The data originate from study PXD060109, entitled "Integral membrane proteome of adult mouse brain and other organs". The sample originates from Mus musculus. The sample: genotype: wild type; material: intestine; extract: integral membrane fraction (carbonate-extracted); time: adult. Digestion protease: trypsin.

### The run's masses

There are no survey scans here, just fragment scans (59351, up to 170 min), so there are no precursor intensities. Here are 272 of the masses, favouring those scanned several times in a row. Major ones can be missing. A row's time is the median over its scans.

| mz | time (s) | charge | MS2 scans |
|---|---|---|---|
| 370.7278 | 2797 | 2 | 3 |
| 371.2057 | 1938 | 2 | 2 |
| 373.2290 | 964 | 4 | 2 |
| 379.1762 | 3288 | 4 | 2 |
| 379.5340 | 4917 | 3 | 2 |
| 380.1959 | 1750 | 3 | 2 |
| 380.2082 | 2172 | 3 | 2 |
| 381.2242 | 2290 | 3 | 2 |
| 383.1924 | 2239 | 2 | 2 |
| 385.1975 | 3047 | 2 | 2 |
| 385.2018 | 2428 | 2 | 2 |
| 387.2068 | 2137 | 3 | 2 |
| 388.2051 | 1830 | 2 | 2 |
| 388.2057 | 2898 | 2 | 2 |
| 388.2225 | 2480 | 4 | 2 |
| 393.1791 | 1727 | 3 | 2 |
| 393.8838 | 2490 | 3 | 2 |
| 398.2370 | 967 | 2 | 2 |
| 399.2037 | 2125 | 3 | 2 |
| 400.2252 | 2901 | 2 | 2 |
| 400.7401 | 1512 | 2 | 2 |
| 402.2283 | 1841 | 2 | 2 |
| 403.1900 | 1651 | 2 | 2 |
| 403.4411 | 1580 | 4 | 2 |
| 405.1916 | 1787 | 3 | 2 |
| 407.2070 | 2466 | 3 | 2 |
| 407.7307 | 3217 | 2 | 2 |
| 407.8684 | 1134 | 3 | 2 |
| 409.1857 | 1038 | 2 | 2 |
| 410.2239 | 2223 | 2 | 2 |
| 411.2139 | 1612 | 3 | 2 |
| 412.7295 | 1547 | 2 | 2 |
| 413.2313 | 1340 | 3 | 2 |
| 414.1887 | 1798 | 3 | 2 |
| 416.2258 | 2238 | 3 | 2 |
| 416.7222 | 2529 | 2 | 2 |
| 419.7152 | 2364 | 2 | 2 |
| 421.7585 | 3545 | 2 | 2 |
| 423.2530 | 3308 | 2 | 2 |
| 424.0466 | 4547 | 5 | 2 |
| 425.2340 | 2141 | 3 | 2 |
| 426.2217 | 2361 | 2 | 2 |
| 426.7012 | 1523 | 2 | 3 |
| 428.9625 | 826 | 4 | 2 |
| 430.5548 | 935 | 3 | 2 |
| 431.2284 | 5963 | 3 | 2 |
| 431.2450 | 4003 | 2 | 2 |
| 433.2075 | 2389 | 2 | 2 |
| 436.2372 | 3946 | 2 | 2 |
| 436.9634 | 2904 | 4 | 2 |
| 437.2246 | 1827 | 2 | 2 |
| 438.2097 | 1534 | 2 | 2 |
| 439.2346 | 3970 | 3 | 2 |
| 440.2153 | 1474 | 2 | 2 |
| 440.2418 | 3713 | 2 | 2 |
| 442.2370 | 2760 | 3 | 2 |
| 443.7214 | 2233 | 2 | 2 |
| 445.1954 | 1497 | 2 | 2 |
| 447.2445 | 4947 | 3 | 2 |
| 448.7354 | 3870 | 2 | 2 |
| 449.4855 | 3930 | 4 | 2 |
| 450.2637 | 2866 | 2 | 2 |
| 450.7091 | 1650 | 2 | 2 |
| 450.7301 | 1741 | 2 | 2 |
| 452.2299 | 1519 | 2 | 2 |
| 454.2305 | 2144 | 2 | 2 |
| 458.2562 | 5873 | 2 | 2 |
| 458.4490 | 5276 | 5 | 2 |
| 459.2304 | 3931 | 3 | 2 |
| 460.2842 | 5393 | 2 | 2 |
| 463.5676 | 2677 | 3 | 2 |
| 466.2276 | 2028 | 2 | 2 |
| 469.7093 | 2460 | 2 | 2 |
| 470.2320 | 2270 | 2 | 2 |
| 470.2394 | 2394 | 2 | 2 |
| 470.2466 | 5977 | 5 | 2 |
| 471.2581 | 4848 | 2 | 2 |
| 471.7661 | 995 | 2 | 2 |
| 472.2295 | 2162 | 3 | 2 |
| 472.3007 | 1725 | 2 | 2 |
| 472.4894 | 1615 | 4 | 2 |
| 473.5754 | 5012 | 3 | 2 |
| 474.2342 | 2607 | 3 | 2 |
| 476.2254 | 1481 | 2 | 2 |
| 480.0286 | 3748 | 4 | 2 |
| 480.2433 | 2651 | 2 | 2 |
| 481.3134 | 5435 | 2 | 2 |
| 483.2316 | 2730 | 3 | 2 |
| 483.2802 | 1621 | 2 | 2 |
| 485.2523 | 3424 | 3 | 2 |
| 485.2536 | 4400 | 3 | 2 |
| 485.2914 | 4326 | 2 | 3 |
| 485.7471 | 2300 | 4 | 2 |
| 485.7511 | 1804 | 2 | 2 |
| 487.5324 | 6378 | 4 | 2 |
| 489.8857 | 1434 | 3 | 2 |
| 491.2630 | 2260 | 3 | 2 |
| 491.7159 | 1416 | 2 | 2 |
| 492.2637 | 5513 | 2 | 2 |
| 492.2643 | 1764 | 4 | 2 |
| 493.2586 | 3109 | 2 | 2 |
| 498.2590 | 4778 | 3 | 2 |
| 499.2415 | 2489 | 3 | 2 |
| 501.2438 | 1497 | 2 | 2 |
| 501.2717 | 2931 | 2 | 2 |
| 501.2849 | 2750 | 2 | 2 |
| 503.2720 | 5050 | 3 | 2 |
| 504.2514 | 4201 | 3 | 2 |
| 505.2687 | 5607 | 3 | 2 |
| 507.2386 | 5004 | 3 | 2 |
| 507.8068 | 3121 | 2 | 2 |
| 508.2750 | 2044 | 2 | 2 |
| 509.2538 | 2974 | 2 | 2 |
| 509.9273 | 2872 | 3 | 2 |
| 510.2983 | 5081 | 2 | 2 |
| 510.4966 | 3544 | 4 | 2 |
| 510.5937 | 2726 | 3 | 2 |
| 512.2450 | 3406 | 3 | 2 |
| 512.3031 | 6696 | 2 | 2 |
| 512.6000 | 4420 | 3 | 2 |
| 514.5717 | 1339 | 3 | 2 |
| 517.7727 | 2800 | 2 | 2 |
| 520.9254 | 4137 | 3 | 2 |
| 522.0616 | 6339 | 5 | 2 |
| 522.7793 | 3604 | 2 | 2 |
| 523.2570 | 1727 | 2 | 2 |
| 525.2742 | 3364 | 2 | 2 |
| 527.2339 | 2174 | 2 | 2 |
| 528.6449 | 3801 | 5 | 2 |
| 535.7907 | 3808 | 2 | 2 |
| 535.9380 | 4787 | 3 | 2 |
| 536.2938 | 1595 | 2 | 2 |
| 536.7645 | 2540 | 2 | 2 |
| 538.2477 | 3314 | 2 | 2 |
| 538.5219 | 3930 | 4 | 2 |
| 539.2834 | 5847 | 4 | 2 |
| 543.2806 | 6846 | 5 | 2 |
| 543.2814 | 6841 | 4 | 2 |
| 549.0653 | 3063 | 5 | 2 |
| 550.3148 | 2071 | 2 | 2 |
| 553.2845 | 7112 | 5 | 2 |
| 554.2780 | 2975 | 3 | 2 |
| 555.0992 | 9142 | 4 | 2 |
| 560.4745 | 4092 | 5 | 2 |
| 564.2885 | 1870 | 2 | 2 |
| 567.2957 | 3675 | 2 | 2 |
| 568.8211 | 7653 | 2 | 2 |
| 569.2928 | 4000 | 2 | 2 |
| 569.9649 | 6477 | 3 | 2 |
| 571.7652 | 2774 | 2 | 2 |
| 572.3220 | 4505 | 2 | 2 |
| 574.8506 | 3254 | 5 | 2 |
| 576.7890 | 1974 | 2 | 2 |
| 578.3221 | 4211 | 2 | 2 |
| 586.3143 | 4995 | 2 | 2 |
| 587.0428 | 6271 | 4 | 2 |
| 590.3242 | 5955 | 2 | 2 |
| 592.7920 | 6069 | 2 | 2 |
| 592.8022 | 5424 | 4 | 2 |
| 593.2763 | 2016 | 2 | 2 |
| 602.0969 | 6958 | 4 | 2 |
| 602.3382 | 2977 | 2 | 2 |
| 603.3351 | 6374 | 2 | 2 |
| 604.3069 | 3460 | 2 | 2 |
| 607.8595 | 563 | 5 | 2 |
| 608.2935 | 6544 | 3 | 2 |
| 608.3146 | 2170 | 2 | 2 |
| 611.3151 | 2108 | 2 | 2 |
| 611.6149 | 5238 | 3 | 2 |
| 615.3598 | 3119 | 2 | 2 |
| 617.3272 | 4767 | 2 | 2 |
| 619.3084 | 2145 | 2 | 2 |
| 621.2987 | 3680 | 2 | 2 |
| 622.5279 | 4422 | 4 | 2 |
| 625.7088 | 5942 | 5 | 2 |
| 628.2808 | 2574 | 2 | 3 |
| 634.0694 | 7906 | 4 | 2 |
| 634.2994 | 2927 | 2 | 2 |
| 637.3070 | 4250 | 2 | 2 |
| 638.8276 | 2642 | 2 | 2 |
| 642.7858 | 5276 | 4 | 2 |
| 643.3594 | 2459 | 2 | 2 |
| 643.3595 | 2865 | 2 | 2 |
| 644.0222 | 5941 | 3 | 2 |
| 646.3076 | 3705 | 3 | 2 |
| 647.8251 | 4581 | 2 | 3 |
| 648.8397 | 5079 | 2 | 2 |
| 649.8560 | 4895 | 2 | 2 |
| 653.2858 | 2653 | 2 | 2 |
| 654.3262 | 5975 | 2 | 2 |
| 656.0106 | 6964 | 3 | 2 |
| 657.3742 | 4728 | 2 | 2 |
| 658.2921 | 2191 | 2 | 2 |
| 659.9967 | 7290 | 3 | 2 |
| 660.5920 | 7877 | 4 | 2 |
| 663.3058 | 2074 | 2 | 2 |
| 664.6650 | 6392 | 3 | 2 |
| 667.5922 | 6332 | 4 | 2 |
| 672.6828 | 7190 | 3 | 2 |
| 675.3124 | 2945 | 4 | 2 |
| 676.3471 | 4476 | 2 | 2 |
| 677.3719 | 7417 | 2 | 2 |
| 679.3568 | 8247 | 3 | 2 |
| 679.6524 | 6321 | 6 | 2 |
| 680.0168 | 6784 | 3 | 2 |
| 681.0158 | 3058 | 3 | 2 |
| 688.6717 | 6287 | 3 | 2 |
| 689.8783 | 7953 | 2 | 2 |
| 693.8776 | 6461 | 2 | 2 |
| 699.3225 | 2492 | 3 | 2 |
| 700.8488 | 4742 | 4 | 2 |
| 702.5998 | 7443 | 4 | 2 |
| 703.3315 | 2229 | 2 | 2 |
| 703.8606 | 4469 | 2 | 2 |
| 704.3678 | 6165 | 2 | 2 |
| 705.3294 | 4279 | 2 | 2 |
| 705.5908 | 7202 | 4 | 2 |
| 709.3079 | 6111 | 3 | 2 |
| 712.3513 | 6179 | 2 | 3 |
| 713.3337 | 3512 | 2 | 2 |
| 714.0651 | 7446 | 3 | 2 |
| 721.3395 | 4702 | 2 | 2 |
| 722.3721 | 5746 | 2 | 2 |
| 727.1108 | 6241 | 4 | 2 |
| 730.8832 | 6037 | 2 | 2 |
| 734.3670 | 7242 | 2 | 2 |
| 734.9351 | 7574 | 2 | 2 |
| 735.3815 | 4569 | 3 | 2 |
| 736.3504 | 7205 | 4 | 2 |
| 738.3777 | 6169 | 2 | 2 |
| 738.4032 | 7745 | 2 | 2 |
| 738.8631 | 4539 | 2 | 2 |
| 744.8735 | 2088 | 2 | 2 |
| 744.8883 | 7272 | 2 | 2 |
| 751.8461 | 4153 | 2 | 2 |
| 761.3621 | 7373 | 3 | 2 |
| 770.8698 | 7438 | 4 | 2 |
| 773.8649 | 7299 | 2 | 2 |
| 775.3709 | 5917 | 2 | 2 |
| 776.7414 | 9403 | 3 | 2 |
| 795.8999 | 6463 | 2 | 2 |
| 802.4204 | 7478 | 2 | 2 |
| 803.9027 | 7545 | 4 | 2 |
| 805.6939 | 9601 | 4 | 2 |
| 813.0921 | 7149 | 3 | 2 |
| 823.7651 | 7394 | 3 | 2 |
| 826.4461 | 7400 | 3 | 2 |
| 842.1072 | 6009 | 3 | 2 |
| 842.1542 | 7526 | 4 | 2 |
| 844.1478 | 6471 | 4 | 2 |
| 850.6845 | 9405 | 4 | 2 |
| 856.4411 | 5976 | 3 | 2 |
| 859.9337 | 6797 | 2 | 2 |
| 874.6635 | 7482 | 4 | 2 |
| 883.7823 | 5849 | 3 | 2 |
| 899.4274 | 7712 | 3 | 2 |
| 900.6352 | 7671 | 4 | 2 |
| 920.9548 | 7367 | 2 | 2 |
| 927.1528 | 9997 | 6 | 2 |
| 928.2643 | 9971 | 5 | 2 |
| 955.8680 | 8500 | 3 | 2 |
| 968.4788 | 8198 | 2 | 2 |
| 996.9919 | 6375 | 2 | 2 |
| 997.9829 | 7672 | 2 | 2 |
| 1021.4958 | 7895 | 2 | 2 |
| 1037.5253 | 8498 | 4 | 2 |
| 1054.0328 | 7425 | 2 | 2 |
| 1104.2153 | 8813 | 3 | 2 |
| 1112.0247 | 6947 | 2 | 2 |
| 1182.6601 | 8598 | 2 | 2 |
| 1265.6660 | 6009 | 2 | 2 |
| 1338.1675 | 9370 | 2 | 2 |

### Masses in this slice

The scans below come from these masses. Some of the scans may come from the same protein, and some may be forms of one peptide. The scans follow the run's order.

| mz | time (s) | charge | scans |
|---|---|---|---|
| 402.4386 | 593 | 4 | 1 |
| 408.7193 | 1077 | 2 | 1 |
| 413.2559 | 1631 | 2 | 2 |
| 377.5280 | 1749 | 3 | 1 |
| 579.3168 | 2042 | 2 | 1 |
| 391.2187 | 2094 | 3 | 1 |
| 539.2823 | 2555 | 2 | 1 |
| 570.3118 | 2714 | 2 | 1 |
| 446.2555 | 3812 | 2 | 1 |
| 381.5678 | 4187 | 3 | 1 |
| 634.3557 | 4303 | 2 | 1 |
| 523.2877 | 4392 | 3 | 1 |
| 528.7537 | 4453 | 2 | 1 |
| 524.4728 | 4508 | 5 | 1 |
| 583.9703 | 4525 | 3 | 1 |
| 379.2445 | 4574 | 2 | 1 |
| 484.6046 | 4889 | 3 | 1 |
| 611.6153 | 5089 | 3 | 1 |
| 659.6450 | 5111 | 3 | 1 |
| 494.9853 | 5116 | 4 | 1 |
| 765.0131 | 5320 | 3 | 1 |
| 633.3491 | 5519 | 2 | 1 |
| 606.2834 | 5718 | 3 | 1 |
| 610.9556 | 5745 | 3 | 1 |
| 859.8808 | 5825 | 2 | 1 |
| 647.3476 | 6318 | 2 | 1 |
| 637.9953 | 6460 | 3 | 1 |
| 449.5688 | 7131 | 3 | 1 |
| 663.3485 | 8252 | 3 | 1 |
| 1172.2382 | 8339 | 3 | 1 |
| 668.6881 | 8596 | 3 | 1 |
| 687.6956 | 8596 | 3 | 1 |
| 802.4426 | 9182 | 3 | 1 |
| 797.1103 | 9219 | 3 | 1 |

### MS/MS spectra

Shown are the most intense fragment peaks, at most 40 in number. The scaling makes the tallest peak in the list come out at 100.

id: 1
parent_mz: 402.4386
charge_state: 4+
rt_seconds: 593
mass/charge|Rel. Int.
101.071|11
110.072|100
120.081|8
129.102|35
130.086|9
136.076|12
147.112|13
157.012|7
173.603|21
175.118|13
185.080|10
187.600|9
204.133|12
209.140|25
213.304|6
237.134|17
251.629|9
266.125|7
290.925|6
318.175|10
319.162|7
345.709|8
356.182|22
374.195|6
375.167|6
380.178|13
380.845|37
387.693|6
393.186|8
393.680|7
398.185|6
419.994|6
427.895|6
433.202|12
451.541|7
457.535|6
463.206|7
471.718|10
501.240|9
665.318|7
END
Labelled peaks: Imm-Q = 101.071 | Imm-H = 110.072 | y1-H2O = 129.102 | y1-NH3 = 130.086 | Imm-Y = 136.076 | y1 = 147.112 | b3^2 = 187.600 | y2 = 204.133 | a2 = 209.140 | b2 = 237.134 | b4^2 = 251.629 | internal-HQ = 266.125 | y3 = 318.175 | b3-H2O = 356.182 | b3 = 374.195 | precursor-NH3^4 = 398.185 | y4 = 433.202 | y11^3 = 457.535 | y8-NH3^2 = 463.206 | y8^2 = 471.718 | b5 = 665.318
Assignment: HVHQYHEDKDNGK
How sure: near certain

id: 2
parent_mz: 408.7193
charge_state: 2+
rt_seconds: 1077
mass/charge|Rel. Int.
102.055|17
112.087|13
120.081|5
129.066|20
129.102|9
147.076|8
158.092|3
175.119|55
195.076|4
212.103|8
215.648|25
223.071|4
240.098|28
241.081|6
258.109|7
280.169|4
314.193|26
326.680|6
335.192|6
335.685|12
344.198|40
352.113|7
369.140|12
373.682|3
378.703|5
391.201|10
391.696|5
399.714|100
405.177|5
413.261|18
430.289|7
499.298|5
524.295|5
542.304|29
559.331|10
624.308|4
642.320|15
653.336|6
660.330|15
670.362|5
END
Labelled peaks: a1 = 102.055 | Imm-R-NH3 = 112.087 | internal-AG = 129.066 | y1-NH3 = 158.092 | y1 = 175.119 | b3-H2O = 240.098 | b3 = 258.109 | y4^2 = 280.169 | y6-H2O^2 = 335.192 | y6-NH3^2 = 335.685 | y6^2 = 344.198 | b4-H2O = 369.140 | precursor-H2O^2 = 399.714 | y3-NH3 = 413.261 | y3 = 430.289 | y4-NH3 = 542.304 | y4 = 559.331 | b6-H2O = 624.308 | b6 = 642.320 | y6-NH3 = 670.362
Assignment: EAGERVR
How sure: very likely

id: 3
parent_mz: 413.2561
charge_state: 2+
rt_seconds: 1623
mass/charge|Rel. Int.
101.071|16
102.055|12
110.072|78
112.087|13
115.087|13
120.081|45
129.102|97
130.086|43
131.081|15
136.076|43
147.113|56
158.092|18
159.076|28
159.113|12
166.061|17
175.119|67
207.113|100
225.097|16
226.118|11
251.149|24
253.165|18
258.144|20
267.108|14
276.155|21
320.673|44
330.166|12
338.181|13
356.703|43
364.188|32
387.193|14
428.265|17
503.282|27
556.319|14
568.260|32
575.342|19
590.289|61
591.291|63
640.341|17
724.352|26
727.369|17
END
Labelled peaks: Imm-Q = 101.071 | Imm-R-NH3 = 112.087 | y1-NH3 = 158.092 | y1 = 175.119 | b2-NH3 = 253.165 | y4 = 428.265 | y5 = 556.319
Assignment: RIQVPGR
How sure: very likely

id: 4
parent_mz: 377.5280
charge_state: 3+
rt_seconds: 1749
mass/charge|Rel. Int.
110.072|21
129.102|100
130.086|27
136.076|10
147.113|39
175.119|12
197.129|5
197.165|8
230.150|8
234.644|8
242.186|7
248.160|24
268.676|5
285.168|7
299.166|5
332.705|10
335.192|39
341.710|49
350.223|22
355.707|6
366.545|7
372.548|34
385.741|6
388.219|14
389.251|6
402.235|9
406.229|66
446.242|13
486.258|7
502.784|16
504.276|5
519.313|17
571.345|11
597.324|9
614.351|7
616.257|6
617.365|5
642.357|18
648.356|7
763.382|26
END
Labelled peaks: y1-H2O = 129.102 | y1-NH3 = 130.086 | y1 = 147.113 | y4 = 402.235 | b5 = 616.257
Assignment: NKEEDLPSAK
How sure: likely
Likely interfering peptide: KLKDELASTK (3+, m/z 378.22): b2 = 242.186 | y2 = 248.160 | y3 = 335.192 | y4 = 406.229 | y5 = 519.313 | b5 = 614.351 | y6 = 648.356 | y7 = 763.382

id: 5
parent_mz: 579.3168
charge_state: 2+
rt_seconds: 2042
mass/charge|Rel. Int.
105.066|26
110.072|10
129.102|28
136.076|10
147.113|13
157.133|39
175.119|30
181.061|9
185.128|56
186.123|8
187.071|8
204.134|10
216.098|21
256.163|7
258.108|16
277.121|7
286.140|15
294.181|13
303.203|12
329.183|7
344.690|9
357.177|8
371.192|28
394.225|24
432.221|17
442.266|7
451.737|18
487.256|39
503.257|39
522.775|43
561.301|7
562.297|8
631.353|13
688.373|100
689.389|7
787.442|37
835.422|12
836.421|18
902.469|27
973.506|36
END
Labelled peaks: a2 = 157.133 | y1 = 175.119 | b2 = 185.128 | internal-GK = 186.123 | internal-AD = 187.071 | b3 = 256.163 | internal-AAD = 258.108 | internal-ADV = 286.140 | y7^2 = 344.690 | internal-AADV = 357.177 | b4 = 371.192 | y8^2 = 394.225 | y4 = 432.221 | y9^2 = 451.737 | y10^2 = 487.256 | y5 = 503.257 | y11^2 = 522.775 | y6 = 631.353 | y7 = 688.373 | y8 = 787.442 | y9 = 902.469 | y10 = 973.506
Assignment: LAADVGKAGAER
How sure: near certain

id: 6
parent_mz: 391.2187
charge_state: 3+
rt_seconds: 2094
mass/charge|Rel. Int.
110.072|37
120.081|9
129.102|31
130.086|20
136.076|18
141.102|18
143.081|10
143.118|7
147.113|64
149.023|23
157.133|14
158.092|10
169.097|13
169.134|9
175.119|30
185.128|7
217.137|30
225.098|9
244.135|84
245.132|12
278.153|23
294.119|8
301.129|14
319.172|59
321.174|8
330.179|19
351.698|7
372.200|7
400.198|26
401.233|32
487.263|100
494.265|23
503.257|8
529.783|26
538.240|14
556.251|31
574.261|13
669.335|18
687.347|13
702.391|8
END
Compared with scan 5, the neutral mass is about 14.02 Da heavier. The peaks in common include that scan's b2, y1 and y5. Shifted by that mass, divided by the ion's charge: scan 5's y7 to 702.391, y7^2 to 351.698, y8^2 to 401.233, y10^2 to 494.265, y11^2 to 529.783.
Labelled peaks: a2 = 157.133 | y1-NH3 = 158.092 | y1 = 175.119 | b2 = 185.128 | y7^2 = 351.698 | y8^2 = 401.233 | y10^2 = 494.265 | y5 = 503.257 | y11^2 = 529.783 | y7 = 702.391
Assignment: LAADVGK(me)AGAER
How sure: very likely

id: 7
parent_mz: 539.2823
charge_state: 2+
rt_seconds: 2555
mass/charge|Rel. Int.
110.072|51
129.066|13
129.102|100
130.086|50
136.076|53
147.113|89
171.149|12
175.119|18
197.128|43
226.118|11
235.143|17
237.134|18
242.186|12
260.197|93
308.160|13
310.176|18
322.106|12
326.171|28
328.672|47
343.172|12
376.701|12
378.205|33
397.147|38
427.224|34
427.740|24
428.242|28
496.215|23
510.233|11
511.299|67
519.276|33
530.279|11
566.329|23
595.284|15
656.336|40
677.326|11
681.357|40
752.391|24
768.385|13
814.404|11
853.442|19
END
Labelled peaks: y1-H2O = 129.102 | y1-NH3 = 130.086 | Imm-Y = 136.076 | y1 = 147.113 | a2 = 197.128 | b3-H2O = 308.160 | y2 = 310.176 | b3 = 326.171 | y6^2 = 376.701 | y7^2 = 427.224 | precursor-H2O^2 = 530.279 | y4 = 566.329 | y5 = 681.357 | y6 = 752.391 | b7 = 768.385 | y7 = 853.442
Assignment: (pyro)-QITADKQYK
How sure: near certain

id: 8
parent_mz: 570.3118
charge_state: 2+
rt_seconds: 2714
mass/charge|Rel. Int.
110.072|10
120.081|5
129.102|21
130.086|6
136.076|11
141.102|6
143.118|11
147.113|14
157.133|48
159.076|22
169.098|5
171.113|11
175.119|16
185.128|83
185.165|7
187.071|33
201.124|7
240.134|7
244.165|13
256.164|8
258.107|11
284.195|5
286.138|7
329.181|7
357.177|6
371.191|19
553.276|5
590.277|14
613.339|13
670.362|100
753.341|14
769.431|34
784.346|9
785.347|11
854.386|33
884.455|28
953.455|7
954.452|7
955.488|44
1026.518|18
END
Compared with scan 5, this peptide measures about 18.01 Da lighter. The peaks in common include scan 5's b2, b3, b4 and y1. Moved by the same mass: that scan's y6 to 613.339, y7 to 670.362, y8 to 769.431, y9 to 884.455, y10 to 955.488.
Labelled peaks: a2 = 157.133 | internal-AD-CO = 159.076 | y1 = 175.119 | b2 = 185.128 | internal-AD = 187.071 | b3 = 256.164 | internal-AAD = 258.107 | internal-ADV = 286.138 | internal-AADV = 357.177 | b4 = 371.191 | y6 = 613.339 | y7 = 670.362 | y8 = 769.431 | y9 = 884.455 | y10 = 955.488 | y11 = 1026.518
Assignment: LAADVGKAGAE(-h2o)R
How sure: likely

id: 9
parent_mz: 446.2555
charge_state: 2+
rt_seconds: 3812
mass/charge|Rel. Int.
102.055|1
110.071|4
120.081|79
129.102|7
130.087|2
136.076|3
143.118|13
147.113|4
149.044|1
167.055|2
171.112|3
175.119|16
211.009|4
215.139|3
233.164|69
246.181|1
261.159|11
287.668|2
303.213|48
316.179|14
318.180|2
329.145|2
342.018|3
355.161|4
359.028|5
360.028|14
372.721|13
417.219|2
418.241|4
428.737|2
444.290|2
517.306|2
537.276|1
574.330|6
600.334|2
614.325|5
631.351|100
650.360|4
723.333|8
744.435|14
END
Labelled peaks: Imm-F = 120.081 | internal-LG-CO = 143.118 | internal-LG = 171.112 | y1 = 175.119 | a2 = 233.164 | b2 = 261.159 | y5^2 = 287.668 | y2 = 303.213 | y6^2 = 316.179 | b3 = 318.180 | internal-GGVD = 329.145 | y7^2 = 372.721 | y3 = 418.241 | y4 = 517.306 | y5 = 574.330 | y6-NH3 = 614.325 | y6 = 631.351 | y7 = 744.435
Assignment: FLGGVDKR
How sure: near certain

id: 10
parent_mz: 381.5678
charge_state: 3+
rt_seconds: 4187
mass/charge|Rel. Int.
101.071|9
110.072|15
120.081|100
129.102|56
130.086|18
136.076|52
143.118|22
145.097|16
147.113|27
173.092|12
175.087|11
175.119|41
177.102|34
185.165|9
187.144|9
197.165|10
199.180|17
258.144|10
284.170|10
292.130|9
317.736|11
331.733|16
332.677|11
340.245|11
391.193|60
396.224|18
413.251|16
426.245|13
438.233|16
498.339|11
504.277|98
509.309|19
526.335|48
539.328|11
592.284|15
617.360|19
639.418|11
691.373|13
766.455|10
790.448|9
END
Labelled peaks: Imm-Q = 101.071 | y1 = 175.119 | y3 = 391.193 | b4-NH3 = 396.224 | b4 = 413.251 | a5 = 498.339 | y4 = 504.277 | b5-NH3 = 509.309 | b5 = 526.335 | y5 = 617.360 | b6 = 639.418
Assignment: KGVQLLLSER
How sure: near certain

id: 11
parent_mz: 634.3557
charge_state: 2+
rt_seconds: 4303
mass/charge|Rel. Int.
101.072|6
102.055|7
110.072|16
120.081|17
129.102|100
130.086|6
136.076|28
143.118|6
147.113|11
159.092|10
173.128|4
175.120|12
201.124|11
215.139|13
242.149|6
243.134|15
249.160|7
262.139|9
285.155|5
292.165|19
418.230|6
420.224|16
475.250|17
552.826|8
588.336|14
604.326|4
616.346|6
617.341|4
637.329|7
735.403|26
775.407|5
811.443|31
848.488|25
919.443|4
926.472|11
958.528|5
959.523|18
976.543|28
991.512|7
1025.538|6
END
Labelled peaks: Imm-Q = 101.072 | Imm-F = 120.081 | y1-H2O = 129.102 | y1-NH3 = 130.086 | Imm-Y = 136.076 | y1 = 147.113 | internal-QI = 242.149 | y2 = 262.139 | b2 = 292.165 | y4 = 418.230 | b3 = 420.224 | y5 = 475.250 | y10^2 = 552.826 | y6 = 588.336 | y7 = 735.403 | y8 = 848.488 | y9-H2O = 958.528 | y9-NH3 = 959.523 | y9 = 976.543
Assignment: YKQIFLGGVDK
How sure: near certain

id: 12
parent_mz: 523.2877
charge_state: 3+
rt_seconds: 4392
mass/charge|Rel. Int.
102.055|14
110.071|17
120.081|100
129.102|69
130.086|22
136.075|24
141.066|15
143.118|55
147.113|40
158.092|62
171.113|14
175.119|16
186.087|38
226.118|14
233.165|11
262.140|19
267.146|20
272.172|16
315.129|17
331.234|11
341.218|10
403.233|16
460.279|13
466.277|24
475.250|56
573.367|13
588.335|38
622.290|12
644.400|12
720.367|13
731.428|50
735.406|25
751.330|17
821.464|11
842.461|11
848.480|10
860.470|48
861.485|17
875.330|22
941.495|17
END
Labelled peaks: Imm-F = 120.081 | y1-H2O = 129.102 | y1-NH3 = 130.086 | Imm-Y = 136.075 | y1 = 147.113 | b2-H2O = 226.118 | y2 = 262.140 | y5 = 475.250 | y6 = 588.335 | b5 = 720.367 | y7 = 735.406 | y8 = 848.480
Assignment: DKYK(cam)QIFLGGVDK
How sure: toss-up
Alternative assignments: DK(cam)YKQIFLGGVDK - long shot
Too few site-determining ions to place the modification firmly.

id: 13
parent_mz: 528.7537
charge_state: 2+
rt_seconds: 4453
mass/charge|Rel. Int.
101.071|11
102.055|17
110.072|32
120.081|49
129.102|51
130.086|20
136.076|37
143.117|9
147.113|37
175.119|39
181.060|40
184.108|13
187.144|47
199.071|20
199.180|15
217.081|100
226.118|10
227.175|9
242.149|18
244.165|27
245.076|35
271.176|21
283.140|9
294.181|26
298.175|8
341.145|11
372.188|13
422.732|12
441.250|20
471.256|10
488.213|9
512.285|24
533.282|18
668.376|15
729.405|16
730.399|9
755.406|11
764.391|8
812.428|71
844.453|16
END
Labelled peaks: Imm-E = 102.055 | Imm-F = 120.081 | y1-H2O = 129.102 | y1-NH3 = 130.086 | y1 = 147.113 | a2 = 217.081 | b2 = 245.076 | y2 = 294.181 | internal-GSK(fo)A = 372.188 | y3 = 441.250 | y4 = 512.285 | y5 = 668.376 | y6 = 755.406 | y7 = 812.428
Assignment: DEGSK(fo)AFFK
How sure: very likely

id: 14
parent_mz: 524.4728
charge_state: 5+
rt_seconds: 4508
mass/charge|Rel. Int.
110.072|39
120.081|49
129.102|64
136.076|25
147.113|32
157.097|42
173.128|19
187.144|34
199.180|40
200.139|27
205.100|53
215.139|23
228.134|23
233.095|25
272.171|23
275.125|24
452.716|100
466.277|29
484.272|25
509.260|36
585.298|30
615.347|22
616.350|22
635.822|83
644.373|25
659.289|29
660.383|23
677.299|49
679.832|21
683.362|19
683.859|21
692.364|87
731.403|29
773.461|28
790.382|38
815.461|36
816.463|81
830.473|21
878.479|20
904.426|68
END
Labelled peaks: a2 = 200.139 | b2 = 228.134 | b9-NH3^2 = 484.272 | y5-H2O = 659.289 | y5 = 677.299 | y6 = 790.382
Assignment: NLSVEVRSVRSMLEEVISNWDR
How sure: toss-up

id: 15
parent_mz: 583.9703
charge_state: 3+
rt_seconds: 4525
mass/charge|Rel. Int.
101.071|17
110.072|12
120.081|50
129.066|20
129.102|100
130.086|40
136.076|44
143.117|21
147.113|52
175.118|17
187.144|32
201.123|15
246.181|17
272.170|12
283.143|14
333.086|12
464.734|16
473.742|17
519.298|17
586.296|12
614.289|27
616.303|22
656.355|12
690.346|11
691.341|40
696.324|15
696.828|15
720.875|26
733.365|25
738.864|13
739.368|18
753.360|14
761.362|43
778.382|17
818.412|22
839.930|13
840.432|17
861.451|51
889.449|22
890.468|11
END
Labelled peaks: a2 = 101.071 | Imm-F = 120.081 | b2 = 129.066 | y1-H2O = 129.102 | y1-NH3 = 130.086 | y1 = 147.113 | y2 = 246.181 | internal-GDC(cam) = 333.086 | b9-H2O^2 = 464.734 | b9^2 = 473.742 | y4 = 519.298 | a6 = 586.296 | b6 = 614.289 | b12^2 = 616.303 | y6 = 691.341 | b13^2 = 696.324 | b13^2+i = 696.828 | a7 = 733.365 | b7 = 761.362 | y15^2 = 839.930 | y15^2+i = 840.432 | y8 = 861.451 | b8 = 889.449
Assignment: AGAEREFKGLGDC(cam)LVK
How sure: near certain

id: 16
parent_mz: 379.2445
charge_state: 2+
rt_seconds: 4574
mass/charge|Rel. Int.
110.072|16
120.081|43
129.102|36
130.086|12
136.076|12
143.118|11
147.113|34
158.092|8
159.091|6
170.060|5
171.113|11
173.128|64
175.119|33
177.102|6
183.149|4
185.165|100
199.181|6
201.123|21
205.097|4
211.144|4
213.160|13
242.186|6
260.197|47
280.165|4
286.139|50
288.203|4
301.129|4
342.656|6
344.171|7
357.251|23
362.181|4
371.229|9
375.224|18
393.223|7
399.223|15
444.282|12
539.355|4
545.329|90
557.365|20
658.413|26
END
Labelled peaks: y1-H2O = 129.102 | y1-NH3 = 130.086 | internal-IG-CO = 143.118 | y1 = 147.113 | internal-IG = 171.113 | a2 = 185.165 | b2 = 213.160 | a3 = 242.186 | y2 = 260.197 | internal-GID = 286.139 | y3 = 375.224 | internal-IGID = 399.223 | y5 = 545.329 | y6 = 658.413
Assignment: VIGIDLK
How sure: near certain

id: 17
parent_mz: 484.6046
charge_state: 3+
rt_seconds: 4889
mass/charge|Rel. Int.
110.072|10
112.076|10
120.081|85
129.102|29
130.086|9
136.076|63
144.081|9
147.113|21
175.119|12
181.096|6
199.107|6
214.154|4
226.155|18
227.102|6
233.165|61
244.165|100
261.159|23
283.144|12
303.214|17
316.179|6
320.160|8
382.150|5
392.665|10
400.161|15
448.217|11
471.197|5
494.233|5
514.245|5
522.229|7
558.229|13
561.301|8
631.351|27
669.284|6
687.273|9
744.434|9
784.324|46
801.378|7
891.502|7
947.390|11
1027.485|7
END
Relative to scan 9, this peptide measures about 560.30 Da heavier. Shared peaks include scan 9's y1, y2, y6, y6^2 and y7.
Labelled peaks: Imm-F = 120.081 | Imm-Y = 136.076 | y1 = 175.119 | y2 = 303.214 | y6^2 = 316.179 | b2 = 320.160 | b3 = 448.217 | b4 = 561.301 | y6 = 631.351 | y7 = 744.434 | y8 = 891.502
Assignment: (fo)-YKQIFLGGVDKR
How sure: likely
Alternative assignments: YK(fo)QIFLGGVDKR - long shot
Too few site-determining ions to place the modification firmly.

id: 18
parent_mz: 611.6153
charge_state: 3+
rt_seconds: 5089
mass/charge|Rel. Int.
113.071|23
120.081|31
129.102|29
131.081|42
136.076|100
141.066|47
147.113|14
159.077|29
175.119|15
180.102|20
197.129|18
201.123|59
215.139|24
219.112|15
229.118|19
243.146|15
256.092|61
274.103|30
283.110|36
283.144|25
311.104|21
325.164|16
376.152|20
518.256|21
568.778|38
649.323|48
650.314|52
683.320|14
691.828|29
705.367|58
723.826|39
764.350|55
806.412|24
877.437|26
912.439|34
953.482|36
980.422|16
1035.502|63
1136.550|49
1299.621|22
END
Labelled peaks: y1-H2O = 129.102 | a2 = 131.081 | Imm-Y = 136.076 | b2-H2O = 141.066 | y1 = 147.113 | b2 = 159.077 | internal-TL-H2O = 197.129 | internal-DI-CO = 201.123 | internal-TL = 215.139 | internal-DI = 229.118 | b3-H2O = 256.092 | b3 = 274.103 | internal-M(ox)Y-CO = 283.110 | internal-M(ox)Y = 311.104 | y4^2 = 325.164 | internal-DIM(ox) = 376.152 | y8^2 = 518.256 | y9^2 = 568.778 | y4 = 649.323 | y10^2 = 650.314 | y11-CH4SO^2 = 691.828 | y11^2 = 723.826 | y5 = 764.350 | y6 = 877.437 | y8 = 1035.502 | y9 = 1136.550 | y10 = 1299.621
Assignment: GTDIM(ox)YTGTLDC(cam)WRK
How sure: near certain

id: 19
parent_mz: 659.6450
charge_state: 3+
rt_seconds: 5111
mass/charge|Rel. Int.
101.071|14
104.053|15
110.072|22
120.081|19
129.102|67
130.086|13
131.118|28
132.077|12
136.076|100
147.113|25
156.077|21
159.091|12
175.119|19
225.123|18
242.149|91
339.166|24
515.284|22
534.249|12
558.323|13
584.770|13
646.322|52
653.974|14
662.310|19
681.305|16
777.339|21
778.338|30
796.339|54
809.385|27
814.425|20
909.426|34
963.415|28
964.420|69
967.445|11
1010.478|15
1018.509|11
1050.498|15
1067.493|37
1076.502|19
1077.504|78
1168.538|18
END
Labelled peaks: Imm-M = 104.053 | y1-H2O = 129.102 | y1-NH3 = 130.086 | Imm-Y = 136.076 | y1 = 147.113 | Imm-W = 159.091 | b5 = 515.284 | y8^2 = 534.249 | y9^2 = 584.770 | b6 = 646.322 | precursor-NH3^3 = 653.974 | y4 = 681.305 | y5-H2O = 778.338 | y5 = 796.339 | b7 = 809.385 | y6 = 909.426 | b9 = 967.445 | y7 = 1010.478 | b10-H2O = 1050.498 | y8 = 1067.493 | y9 = 1168.538
Assignment: KGTDIMYTGTLDC(cam)W(diox)RK
How sure: very likely

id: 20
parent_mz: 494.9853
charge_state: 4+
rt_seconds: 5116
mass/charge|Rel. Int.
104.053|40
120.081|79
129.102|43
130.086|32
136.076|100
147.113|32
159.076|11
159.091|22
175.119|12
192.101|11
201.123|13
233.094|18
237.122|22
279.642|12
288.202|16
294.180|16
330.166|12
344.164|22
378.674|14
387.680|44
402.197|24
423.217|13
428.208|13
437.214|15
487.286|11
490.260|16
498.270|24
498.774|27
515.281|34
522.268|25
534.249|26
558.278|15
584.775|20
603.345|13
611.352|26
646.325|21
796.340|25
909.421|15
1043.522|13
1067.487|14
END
Same neutral mass as scan 19, in a different charge state and at about the same time. The peaks in common include scan 19's b5, b6, y1, y5, y6, y8, y8^2 and y9^2.
Labelled peaks: Imm-M = 104.053 | y1-H2O = 129.102 | y1-NH3 = 130.086 | Imm-Y = 136.076 | y1 = 147.113 | internal-GT = 159.076 | Imm-W = 159.091 | internal-TDI = 330.166 | b4 = 402.197 | a5 = 487.286 | b5 = 515.281 | y8^2 = 534.249 | y9^2 = 584.775 | b6 = 646.325 | y5 = 796.340 | y6 = 909.421 | y8 = 1067.487
Assignment: KGTDIMYTGTLDC(cam)W(diox)RK
How sure: very likely

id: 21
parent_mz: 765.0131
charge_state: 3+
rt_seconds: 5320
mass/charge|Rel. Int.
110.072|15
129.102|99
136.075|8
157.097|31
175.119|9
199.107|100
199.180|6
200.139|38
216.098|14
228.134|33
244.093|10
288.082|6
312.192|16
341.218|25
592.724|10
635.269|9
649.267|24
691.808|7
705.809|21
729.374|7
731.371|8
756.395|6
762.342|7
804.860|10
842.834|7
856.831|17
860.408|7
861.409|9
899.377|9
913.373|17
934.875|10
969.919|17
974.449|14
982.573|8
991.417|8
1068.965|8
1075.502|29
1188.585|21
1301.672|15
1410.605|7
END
Labelled peaks: none
Assignment: unassigned

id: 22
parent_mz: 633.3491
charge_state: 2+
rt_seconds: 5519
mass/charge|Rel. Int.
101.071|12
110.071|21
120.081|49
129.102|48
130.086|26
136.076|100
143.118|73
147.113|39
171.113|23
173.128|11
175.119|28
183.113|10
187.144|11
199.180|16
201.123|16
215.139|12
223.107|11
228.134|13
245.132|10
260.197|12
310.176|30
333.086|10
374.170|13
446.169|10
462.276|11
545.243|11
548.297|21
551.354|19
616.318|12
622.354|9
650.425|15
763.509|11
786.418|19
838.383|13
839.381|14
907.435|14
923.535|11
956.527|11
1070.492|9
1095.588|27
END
Labelled peaks: y1-H2O = 129.102 | y1-NH3 = 130.086 | Imm-Y = 136.076 | a2 = 143.118 | y1 = 147.113 | b2 = 171.113 | b3 = 228.134 | y2 = 310.176 | internal-GDC(cam) = 333.086 | internal-LGDC(cam) = 446.169 | y7^2 = 462.276 | y9^2 = 548.297 | y4 = 551.354 | y5 = 650.425 | y6 = 763.509 | y7 = 923.535 | b9 = 956.527 | y9 = 1095.588
Assignment: GLGDC(cam)LVKIYK
How sure: near certain

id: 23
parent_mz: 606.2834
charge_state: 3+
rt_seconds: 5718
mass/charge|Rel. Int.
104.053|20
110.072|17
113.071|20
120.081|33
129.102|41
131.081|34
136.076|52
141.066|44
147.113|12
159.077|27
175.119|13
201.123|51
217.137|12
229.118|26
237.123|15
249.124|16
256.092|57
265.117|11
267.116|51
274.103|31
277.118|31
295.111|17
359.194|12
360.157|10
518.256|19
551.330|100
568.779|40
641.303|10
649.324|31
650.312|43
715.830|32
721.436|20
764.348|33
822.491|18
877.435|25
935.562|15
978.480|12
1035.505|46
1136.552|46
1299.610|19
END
Relative to scan 18, the neutral mass is about 16.00 Da lighter. Recurring here: scan 18's y5, y6, y8, y8^2, y9, y9^2, y10 and y10^2. Moved by the same mass, divided by the ion's charge: scan 18's y11^2 to 715.830.
Labelled peaks: Imm-M = 104.053 | y1-H2O = 129.102 | a2 = 131.081 | Imm-Y = 136.076 | b2-H2O = 141.066 | y1 = 147.113 | b2 = 159.077 | internal-DI-CO = 201.123 | internal-DI = 229.118 | internal-YT-CO = 237.123 | b3-H2O = 256.092 | internal-YT = 265.117 | internal-MY-CO = 267.116 | b3 = 274.103 | internal-MY = 295.111 | internal-DIM = 360.157 | y8^2 = 518.256 | y9^2 = 568.779 | y10-H2O^2 = 641.303 | y4 = 649.324 | y10^2 = 650.312 | y11^2 = 715.830 | y5 = 764.348 | y6 = 877.435 | y7 = 978.480 | y8 = 1035.505 | y9 = 1136.552 | y10 = 1299.610
Assignment: GTDIMYTGTLDC(cam)WRK
How sure: near certain

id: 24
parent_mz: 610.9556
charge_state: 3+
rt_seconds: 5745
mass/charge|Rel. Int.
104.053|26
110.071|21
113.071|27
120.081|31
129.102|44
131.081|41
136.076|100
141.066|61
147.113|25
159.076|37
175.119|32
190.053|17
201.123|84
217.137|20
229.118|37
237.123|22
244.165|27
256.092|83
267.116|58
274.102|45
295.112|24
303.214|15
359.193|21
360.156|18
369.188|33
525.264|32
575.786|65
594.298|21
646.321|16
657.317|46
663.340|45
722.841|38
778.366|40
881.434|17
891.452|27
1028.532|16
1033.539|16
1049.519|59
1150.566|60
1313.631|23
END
Against scan 23, the neutral mass is about 14.02 Da heavier. Recurring here: scan 23's b2, b3 and y1. Shifted by that mass, divided by the ion's charge: scan 23's y4 to 663.340, y5 to 778.366, y6 to 891.452, y8 to 1049.519, y8^2 to 525.264.
Labelled peaks: Imm-M = 104.053 | y1-H2O = 129.102 | a2 = 131.081 | Imm-Y = 136.076 | b2-H2O = 141.066 | y1 = 147.113 | b2 = 159.076 | internal-DI-CO = 201.123 | internal-DI = 229.118 | b3-H2O = 256.092 | internal-MY-CO = 267.116 | b3 = 274.102 | internal-MY = 295.112 | y2 = 303.214 | internal-DIM = 360.156 | y8^2 = 525.264 | y9^2 = 575.786 | y10^2 = 657.317 | y4 = 663.340 | y11^2 = 722.841 | y5 = 778.366 | y6 = 891.452 | y8 = 1049.519 | y9 = 1150.566 | y10 = 1313.631
Assignment: GTDIMYTGTLDC(pam)WRK
How sure: likely

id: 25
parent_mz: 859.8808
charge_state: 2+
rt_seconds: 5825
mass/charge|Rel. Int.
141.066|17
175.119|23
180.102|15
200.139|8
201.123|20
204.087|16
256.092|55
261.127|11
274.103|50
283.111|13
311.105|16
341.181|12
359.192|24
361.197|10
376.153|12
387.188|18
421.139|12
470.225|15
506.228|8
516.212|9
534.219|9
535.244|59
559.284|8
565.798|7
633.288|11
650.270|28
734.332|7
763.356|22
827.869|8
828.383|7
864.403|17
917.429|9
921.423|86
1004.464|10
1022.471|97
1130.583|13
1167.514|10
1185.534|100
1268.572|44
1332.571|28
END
Against scan 18, the neutral mass is about 114.08 Da lighter. The peaks in common include scan 18's b3. Moved by the same mass: that scan's y4 to 535.244 (y3 here), y5 to 650.270 (y4 here), y6 to 763.356 (y5 here), y8 to 921.423 (y7 here), y9 to 1022.471 (y8 here).
Labelled peaks: b2-H2O = 141.066 | y1 = 175.119 | b3-H2O = 256.092 | internal-IM(ox) = 261.127 | b3 = 274.103 | internal-M(ox)Y-CO = 283.111 | internal-M(ox)Y = 311.105 | a4 = 359.192 | y2 = 361.197 | internal-DIM(ox) = 376.153 | b4 = 387.188 | b5-CH4SO = 470.225 | a5 = 506.228 | b5-H2O = 516.212 | b5 = 534.219 | y3 = 535.244 | b6-CH4SO = 633.288 | y4 = 650.270 | b7-CH4SO = 734.332 | y5 = 763.356 | y6 = 864.403 | y7 = 921.423 | y8-H2O = 1004.464 | y8 = 1022.471 | y9-H2O = 1167.514 | y9 = 1185.534 | y10-CH4SO = 1268.572 | y10 = 1332.571
Assignment: GTDIM(ox)YTGTLDC(pam)WR
How sure: very likely

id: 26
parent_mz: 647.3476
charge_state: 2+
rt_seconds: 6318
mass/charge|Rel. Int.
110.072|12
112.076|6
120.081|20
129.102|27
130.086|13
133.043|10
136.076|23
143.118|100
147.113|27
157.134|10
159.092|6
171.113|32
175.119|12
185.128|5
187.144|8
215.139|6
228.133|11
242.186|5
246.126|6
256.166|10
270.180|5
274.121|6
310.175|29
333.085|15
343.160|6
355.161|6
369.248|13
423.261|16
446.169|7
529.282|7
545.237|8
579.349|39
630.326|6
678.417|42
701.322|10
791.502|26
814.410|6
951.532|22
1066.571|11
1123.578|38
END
Against scan 22, this peptide measures about 28.00 Da heavier. The peaks in common include scan 22's b2, b3, y1 and y2. Shifted by that mass: that scan's y4 to 579.349, y5 to 678.417, y6 to 791.502, y7 to 951.532, y9 to 1123.578.
Labelled peaks: y1-H2O = 129.102 | y1-NH3 = 130.086 | Imm-C(cam) = 133.043 | Imm-Y = 136.076 | a2 = 143.118 | y1 = 147.113 | b2 = 171.113 | b3 = 228.133 | internal-K(fo)I-CO = 242.186 | internal-C(cam)L-CO = 246.126 | internal-VK(fo) = 256.166 | internal-K(fo)I = 270.180 | internal-C(cam)L = 274.121 | y2 = 310.175 | internal-GDC(cam) = 333.085 | b4 = 343.160 | internal-LVK(fo) = 369.248 | y3 = 423.261 | internal-LGDC(cam) = 446.169 | internal-C(cam)LVK(fo) = 529.282 | y4 = 579.349 | y5 = 678.417 | y6 = 791.502 | y7 = 951.532 | y9 = 1123.578
Assignment: GLGDC(cam)LVK(fo)IYK
How sure: very likely

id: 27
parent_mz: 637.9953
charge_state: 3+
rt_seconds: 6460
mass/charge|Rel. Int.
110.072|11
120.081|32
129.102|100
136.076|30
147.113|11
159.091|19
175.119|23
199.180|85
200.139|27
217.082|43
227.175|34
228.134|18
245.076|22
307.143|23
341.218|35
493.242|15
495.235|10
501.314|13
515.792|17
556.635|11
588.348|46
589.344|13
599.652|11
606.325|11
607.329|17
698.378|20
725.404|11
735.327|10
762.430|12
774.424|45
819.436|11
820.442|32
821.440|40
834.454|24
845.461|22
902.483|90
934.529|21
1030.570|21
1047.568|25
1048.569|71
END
Labelled peaks: Imm-F = 120.081 | Imm-W = 159.091 | y1 = 175.119 | internal-KA = 200.139 | a2 = 217.082 | b2 = 245.076 | y4 = 501.314 | y9^2 = 515.792 | y15^3 = 556.635 | y5 = 588.348 | y16^3 = 599.652 | y12^2 = 698.378 | b7 = 735.327 | y13^2 = 762.430 | y6 = 774.424 | y15^2 = 834.454 | y7 = 845.461 | y8 = 902.483 | y9 = 1030.570
Assignment: DEGSKAFFKGAWSNVLR
How sure: near certain
Likely interfering peptide: LININVLSVC(cam)K (2+, m/z 636.87): y1 = 147.113 | b2 = 227.175 | y2 = 307.143 | b3 = 341.218 | y4 = 493.242 | y5 = 606.325 | y7 = 819.436

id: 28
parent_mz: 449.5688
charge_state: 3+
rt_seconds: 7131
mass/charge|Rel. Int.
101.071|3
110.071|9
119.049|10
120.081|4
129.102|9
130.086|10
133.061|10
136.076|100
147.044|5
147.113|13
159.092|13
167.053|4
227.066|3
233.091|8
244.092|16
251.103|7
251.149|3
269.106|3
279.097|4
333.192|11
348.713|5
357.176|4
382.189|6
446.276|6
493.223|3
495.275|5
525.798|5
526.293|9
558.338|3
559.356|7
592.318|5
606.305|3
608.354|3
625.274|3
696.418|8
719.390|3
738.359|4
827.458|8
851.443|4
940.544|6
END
Labelled peaks: Imm-Q = 101.071 | Imm-H = 110.071 | y1-H2O = 129.102 | y1-NH3 = 130.086 | Imm-Y = 136.076 | y1 = 147.113 | Imm-W = 159.092 | internal-DQ = 244.092 | a2 = 251.103 | internal-HL = 251.149 | internal-MH = 269.106 | b2 = 279.097 | y2 = 333.192 | y5^2 = 348.713 | internal-DQL = 357.176 | internal-LMH = 382.189 | y3 = 446.276 | internal-LMHL = 495.275 | y8-NH3^2 = 526.293 | y4 = 559.356 | y9^2 = 592.318 | y5 = 696.418 | y6 = 827.458 | y7 = 940.544
Assignment: YDQLMHLLWK
How sure: near certain

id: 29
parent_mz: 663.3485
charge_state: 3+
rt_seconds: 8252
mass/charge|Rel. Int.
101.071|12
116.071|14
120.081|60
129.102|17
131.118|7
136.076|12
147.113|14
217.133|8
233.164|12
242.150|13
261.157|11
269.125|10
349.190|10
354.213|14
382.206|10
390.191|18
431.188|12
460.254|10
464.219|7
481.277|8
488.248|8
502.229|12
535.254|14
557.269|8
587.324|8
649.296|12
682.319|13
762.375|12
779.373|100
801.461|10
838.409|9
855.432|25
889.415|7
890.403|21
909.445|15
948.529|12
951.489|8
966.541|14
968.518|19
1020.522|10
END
Labelled peaks: Imm-Q = 101.071 | Imm-F = 120.081 | y1-H2O = 129.102 | Imm-Y = 136.076 | y1 = 147.113 | internal-LQ = 242.150 | b3 = 269.125 | y3 = 349.190 | a4 = 354.213 | b4 = 382.206 | y7^2 = 390.191 | y4 = 464.219 | b5 = 481.277 | internal-PFADA = 502.229 | y5 = 535.254 | y6 = 682.319 | y7 = 779.373 | b9-NH3 = 838.409 | b9 = 855.432 | y8-H2O = 889.415 | y8-NH3 = 890.403 | b10-NH3 = 951.489 | b10 = 968.518 | y9 = 1020.522
Assignment: GPNIVGPYGILQPFADAMK
How sure: near certain

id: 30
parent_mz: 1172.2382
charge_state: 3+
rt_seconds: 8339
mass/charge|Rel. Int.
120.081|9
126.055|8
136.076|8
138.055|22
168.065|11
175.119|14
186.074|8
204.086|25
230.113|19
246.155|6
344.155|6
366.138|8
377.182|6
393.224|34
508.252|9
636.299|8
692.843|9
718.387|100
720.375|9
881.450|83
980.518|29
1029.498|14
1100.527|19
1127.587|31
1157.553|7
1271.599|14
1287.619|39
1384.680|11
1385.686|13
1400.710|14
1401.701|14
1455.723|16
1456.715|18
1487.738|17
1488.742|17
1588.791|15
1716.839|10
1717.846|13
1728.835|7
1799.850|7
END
Labelled peaks: Imm-F = 120.081 | Imm-Y = 136.076 | y1 = 175.119 | b2 = 230.113 | y2 = 246.155 | b3 = 377.182 | y3 = 393.224 | y4 = 508.252 | b10^2 = 636.299 | b11^2 = 692.843 | y6 = 718.387 | y7 = 881.450 | y8 = 980.518 | b7 = 1029.498 | b8 = 1100.527 | y9 = 1127.587 | b9 = 1157.553 | b10 = 1271.599 | y10 = 1287.619 | b11 = 1384.680 | b11+i = 1385.686 | y11 = 1400.710 | b12 = 1455.723 | b12+i = 1456.715 | y12 = 1487.738 | y12+i = 1488.742 | y13 = 1588.791 | y15 = 1716.839 | y15+i = 1717.846
Assignment: TQFWRYFAGNLASGGAAGATSLC(cam)FVYPLDFAR
How sure: near certain

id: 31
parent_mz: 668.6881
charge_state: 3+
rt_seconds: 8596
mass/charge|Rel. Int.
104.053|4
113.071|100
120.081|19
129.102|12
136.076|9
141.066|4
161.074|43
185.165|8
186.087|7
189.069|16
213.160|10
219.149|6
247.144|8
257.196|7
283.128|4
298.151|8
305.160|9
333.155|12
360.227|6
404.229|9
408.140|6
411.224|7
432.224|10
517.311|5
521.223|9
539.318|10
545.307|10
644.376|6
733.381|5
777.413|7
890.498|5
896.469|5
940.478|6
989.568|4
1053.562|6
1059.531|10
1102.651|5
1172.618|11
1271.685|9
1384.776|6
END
Labelled peaks: Imm-M = 104.053 | Imm-F = 120.081 | Imm-Y = 136.076 | a2 = 161.074 | internal-GGA = 186.087 | b2 = 189.069 | y2 = 283.128 | internal-GGAF = 333.155 | internal-FVL = 360.227 | internal-YDE = 408.140 | y3 = 411.224 | internal-LYDE = 521.223 | y4 = 539.318 | y7 = 896.469 | y8 = 1059.531 | y9 = 1172.618 | y10 = 1271.685 | y11 = 1384.776
Assignment: GMGGAFVLVLYDEIKKYT
How sure: near certain

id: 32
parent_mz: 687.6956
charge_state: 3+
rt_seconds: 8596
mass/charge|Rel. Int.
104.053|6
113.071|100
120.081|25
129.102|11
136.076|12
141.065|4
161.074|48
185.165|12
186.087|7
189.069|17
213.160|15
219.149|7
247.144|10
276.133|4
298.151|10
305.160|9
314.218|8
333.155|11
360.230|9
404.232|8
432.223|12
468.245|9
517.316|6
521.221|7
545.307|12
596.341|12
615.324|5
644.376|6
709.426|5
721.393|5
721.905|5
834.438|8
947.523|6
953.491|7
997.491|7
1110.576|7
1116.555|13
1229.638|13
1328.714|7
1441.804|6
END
Compared with scan 31, the neutral mass is about 57.02 Da heavier. The peaks in common include that scan's b2. Shifted by that mass: that scan's y3 to 468.245, y4 to 596.341, y7 to 953.491, y8 to 1116.555, y9 to 1229.638.
Labelled peaks: Imm-M = 104.053 | Imm-F = 120.081 | Imm-Y = 136.076 | a2 = 161.074 | internal-VL-CO = 185.165 | internal-GGA = 186.087 | b2 = 189.069 | internal-VL = 213.160 | internal-FV-CO = 219.149 | internal-FV = 247.144 | internal-GAF = 276.133 | internal-KK(cam) = 314.218 | internal-GGAF = 333.155 | internal-FVL = 360.230 | y3 = 468.245 | b6 = 521.221 | y4 = 596.341 | y9^2 = 615.324 | y5 = 709.426 | y11^2 = 721.393 | y7 = 953.491 | y8 = 1116.555 | y9 = 1229.638 | y10 = 1328.714 | y11 = 1441.804
Assignment: GMGGAFVLVLYDEIKK(cam)YT
How sure: likely

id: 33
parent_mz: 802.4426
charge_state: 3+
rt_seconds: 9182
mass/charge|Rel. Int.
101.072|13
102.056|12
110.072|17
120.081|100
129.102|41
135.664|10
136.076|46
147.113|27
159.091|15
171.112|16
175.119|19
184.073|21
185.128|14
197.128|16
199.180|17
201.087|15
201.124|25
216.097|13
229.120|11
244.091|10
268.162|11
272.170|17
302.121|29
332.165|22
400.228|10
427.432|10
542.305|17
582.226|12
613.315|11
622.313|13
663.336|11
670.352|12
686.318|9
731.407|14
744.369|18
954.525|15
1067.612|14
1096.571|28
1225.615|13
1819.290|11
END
Labelled peaks: Imm-Q = 101.072 | y1 = 175.119 | y2 = 272.170 | b3 = 332.165 | y3 = 400.228 | y5 = 542.305 | b7 = 744.369 | y9 = 954.525 | y10 = 1067.612 | b12 = 1225.615
Assignment: M(ox)ALPDLSPVVDAIIDALLAAQPR
How sure: very likely

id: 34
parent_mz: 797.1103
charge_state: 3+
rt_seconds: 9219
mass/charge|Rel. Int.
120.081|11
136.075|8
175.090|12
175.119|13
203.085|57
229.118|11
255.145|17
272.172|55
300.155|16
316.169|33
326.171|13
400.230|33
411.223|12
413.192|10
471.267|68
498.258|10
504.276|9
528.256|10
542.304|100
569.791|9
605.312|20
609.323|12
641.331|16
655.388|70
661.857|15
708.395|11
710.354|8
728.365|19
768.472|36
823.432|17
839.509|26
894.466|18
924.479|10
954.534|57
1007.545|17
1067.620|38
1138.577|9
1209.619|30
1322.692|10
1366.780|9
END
Relative to scan 33, the neutral mass is about 16.00 Da lighter. Recurring here: that scan's y1, y2, y3, y5, y9 and y10. Shifted by that mass: scan 33's b3 to 316.169, b7 to 728.365, b12 to 1209.619.
Labelled peaks: a2 = 175.090 | y1 = 175.119 | b2 = 203.085 | internal-DL = 229.118 | y2-NH3 = 255.145 | y2 = 272.172 | internal-DAI = 300.155 | b3 = 316.169 | internal-LPD = 326.171 | y3 = 400.230 | internal-PVVD = 411.223 | y4 = 471.267 | y5 = 542.304 | internal-PDLSPV = 609.323 | b6 = 641.331 | y6 = 655.388 | b7-H2O = 710.354 | b7 = 728.365 | y7 = 768.472 | y8 = 839.509 | b9 = 924.479 | y9 = 954.534 | y10 = 1067.620 | b11 = 1138.577 | b12 = 1209.619 | b13 = 1322.692
Assignment: MALPDLSPVVDAIIDALLAAQPR
How sure: near certain

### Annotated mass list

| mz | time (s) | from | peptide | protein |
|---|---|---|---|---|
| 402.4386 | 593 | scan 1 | HVHQYHEDKDNGK | Erlec1 |
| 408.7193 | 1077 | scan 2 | EAGERVR | Mrpl24 |
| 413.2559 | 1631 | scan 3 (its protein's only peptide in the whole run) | RIQVPGR | Ccn5 (rests on one peptide) |
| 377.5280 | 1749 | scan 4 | NKEEDLPSAK (uncertain) | Erlec1, if the peptide is right |
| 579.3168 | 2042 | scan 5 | LAADVGKAGAER | Slc25a5 |
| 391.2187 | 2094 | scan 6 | LAADVGK(me)AGAER | Slc25a5 |
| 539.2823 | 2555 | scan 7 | (pyro)-QITADKQYK | Slc25a5 |
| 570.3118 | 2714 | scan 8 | LAADVGKAGAE(-h2o)R (uncertain) | Slc25a5, if the peptide is right |
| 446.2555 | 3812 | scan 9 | FLGGVDKR | Slc25a5 |
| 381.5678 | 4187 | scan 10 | KGVQLLLSER | Aifm2 |
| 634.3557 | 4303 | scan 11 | YKQIFLGGVDK | Slc25a5 |
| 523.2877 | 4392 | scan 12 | DKYK(cam)QIFLGGVDK (only a guess) | Slc25a5, if the peptide is right |
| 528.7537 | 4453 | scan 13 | DEGSK(fo)AFFK | Slc25a5 |
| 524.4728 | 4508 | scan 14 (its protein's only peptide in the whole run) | NLSVEVRSVRSMLEEVISNWDR (uncertain) | Syne1, if the peptide is right (rests on one peptide) |
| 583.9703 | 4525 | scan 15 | AGAEREFKGLGDC(cam)LVK | Slc25a5 |
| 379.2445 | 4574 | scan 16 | VIGIDLK | Aifm2 |
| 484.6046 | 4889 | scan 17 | (fo)-YKQIFLGGVDKR (site uncertain) | Slc25a5 |
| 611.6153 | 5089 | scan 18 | GTDIM(ox)YTGTLDC(cam)WRK | Slc25a5 |
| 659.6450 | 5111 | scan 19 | KGTDIMYTGTLDC(cam)W(diox)RK | Slc25a5 |
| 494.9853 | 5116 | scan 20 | KGTDIMYTGTLDC(cam)W(diox)RK | Slc25a5 |
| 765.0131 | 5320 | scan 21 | unassigned | - |
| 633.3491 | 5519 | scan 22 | GLGDC(cam)LVKIYK | Slc25a5 |
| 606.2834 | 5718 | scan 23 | GTDIMYTGTLDC(cam)WRK | Slc25a5 |
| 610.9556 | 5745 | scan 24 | GTDIMYTGTLDC(pam)WRK (uncertain) | Slc25a5, if the peptide is right |
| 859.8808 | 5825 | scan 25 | GTDIM(ox)YTGTLDC(pam)WR | Slc25a5 |
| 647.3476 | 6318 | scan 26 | GLGDC(cam)LVK(fo)IYK | Slc25a5 |
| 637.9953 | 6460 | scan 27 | DEGSKAFFKGAWSNVLR | Slc25a5 |
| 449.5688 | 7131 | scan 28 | YDQLMHLLWK | Mtnd1 |
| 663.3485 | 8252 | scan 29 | GPNIVGPYGILQPFADAMK | Mtnd1 |
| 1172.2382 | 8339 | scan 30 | TQFWRYFAGNLASGGAAGATSLC(cam)FVYPLDFAR | Slc25a5 |
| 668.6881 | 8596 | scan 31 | GMGGAFVLVLYDEIKKYT | Slc25a5 |
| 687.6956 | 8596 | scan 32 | GMGGAFVLVLYDEIKK(cam)YT (uncertain) | Slc25a5, if the peptide is right |
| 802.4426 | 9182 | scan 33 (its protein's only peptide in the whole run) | M(ox)ALPDLSPVVDAIIDALLAAQPR | Hsd11b2 (rests on one peptide) |
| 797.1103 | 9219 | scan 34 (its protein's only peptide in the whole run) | MALPDLSPVVDAIIDALLAAQPR | Hsd11b2 (rests on one peptide) |

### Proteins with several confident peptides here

- Scans 5, 6, 7, 9, 11, 13, 15, 17, 18, 19, 20, 22, 23, 25, 26, 27, 30 and 31: 14 peptides of ADP/ATP translocase 2 (Slc25a5, P51881). These scans cover residues 44-52, 95-138, 141-166, 245-260 and 264-298 of its 298 residues. Scans 8, 12, 24 and 32 may belong here too.
- Scans 10 and 16: 2 peptides of Ferroptosis suppressor protein 1 (Aifm2, Q8BUE4). These scans cover residues 82-88 and 199-208 of its 373 residues.
- Scans 28 and 29: 2 peptides of NADH-ubiquinone oxidoreductase chain 1 (Mtnd1, P03888). These scans cover residues 36-54 and 282-291 of its 318 residues.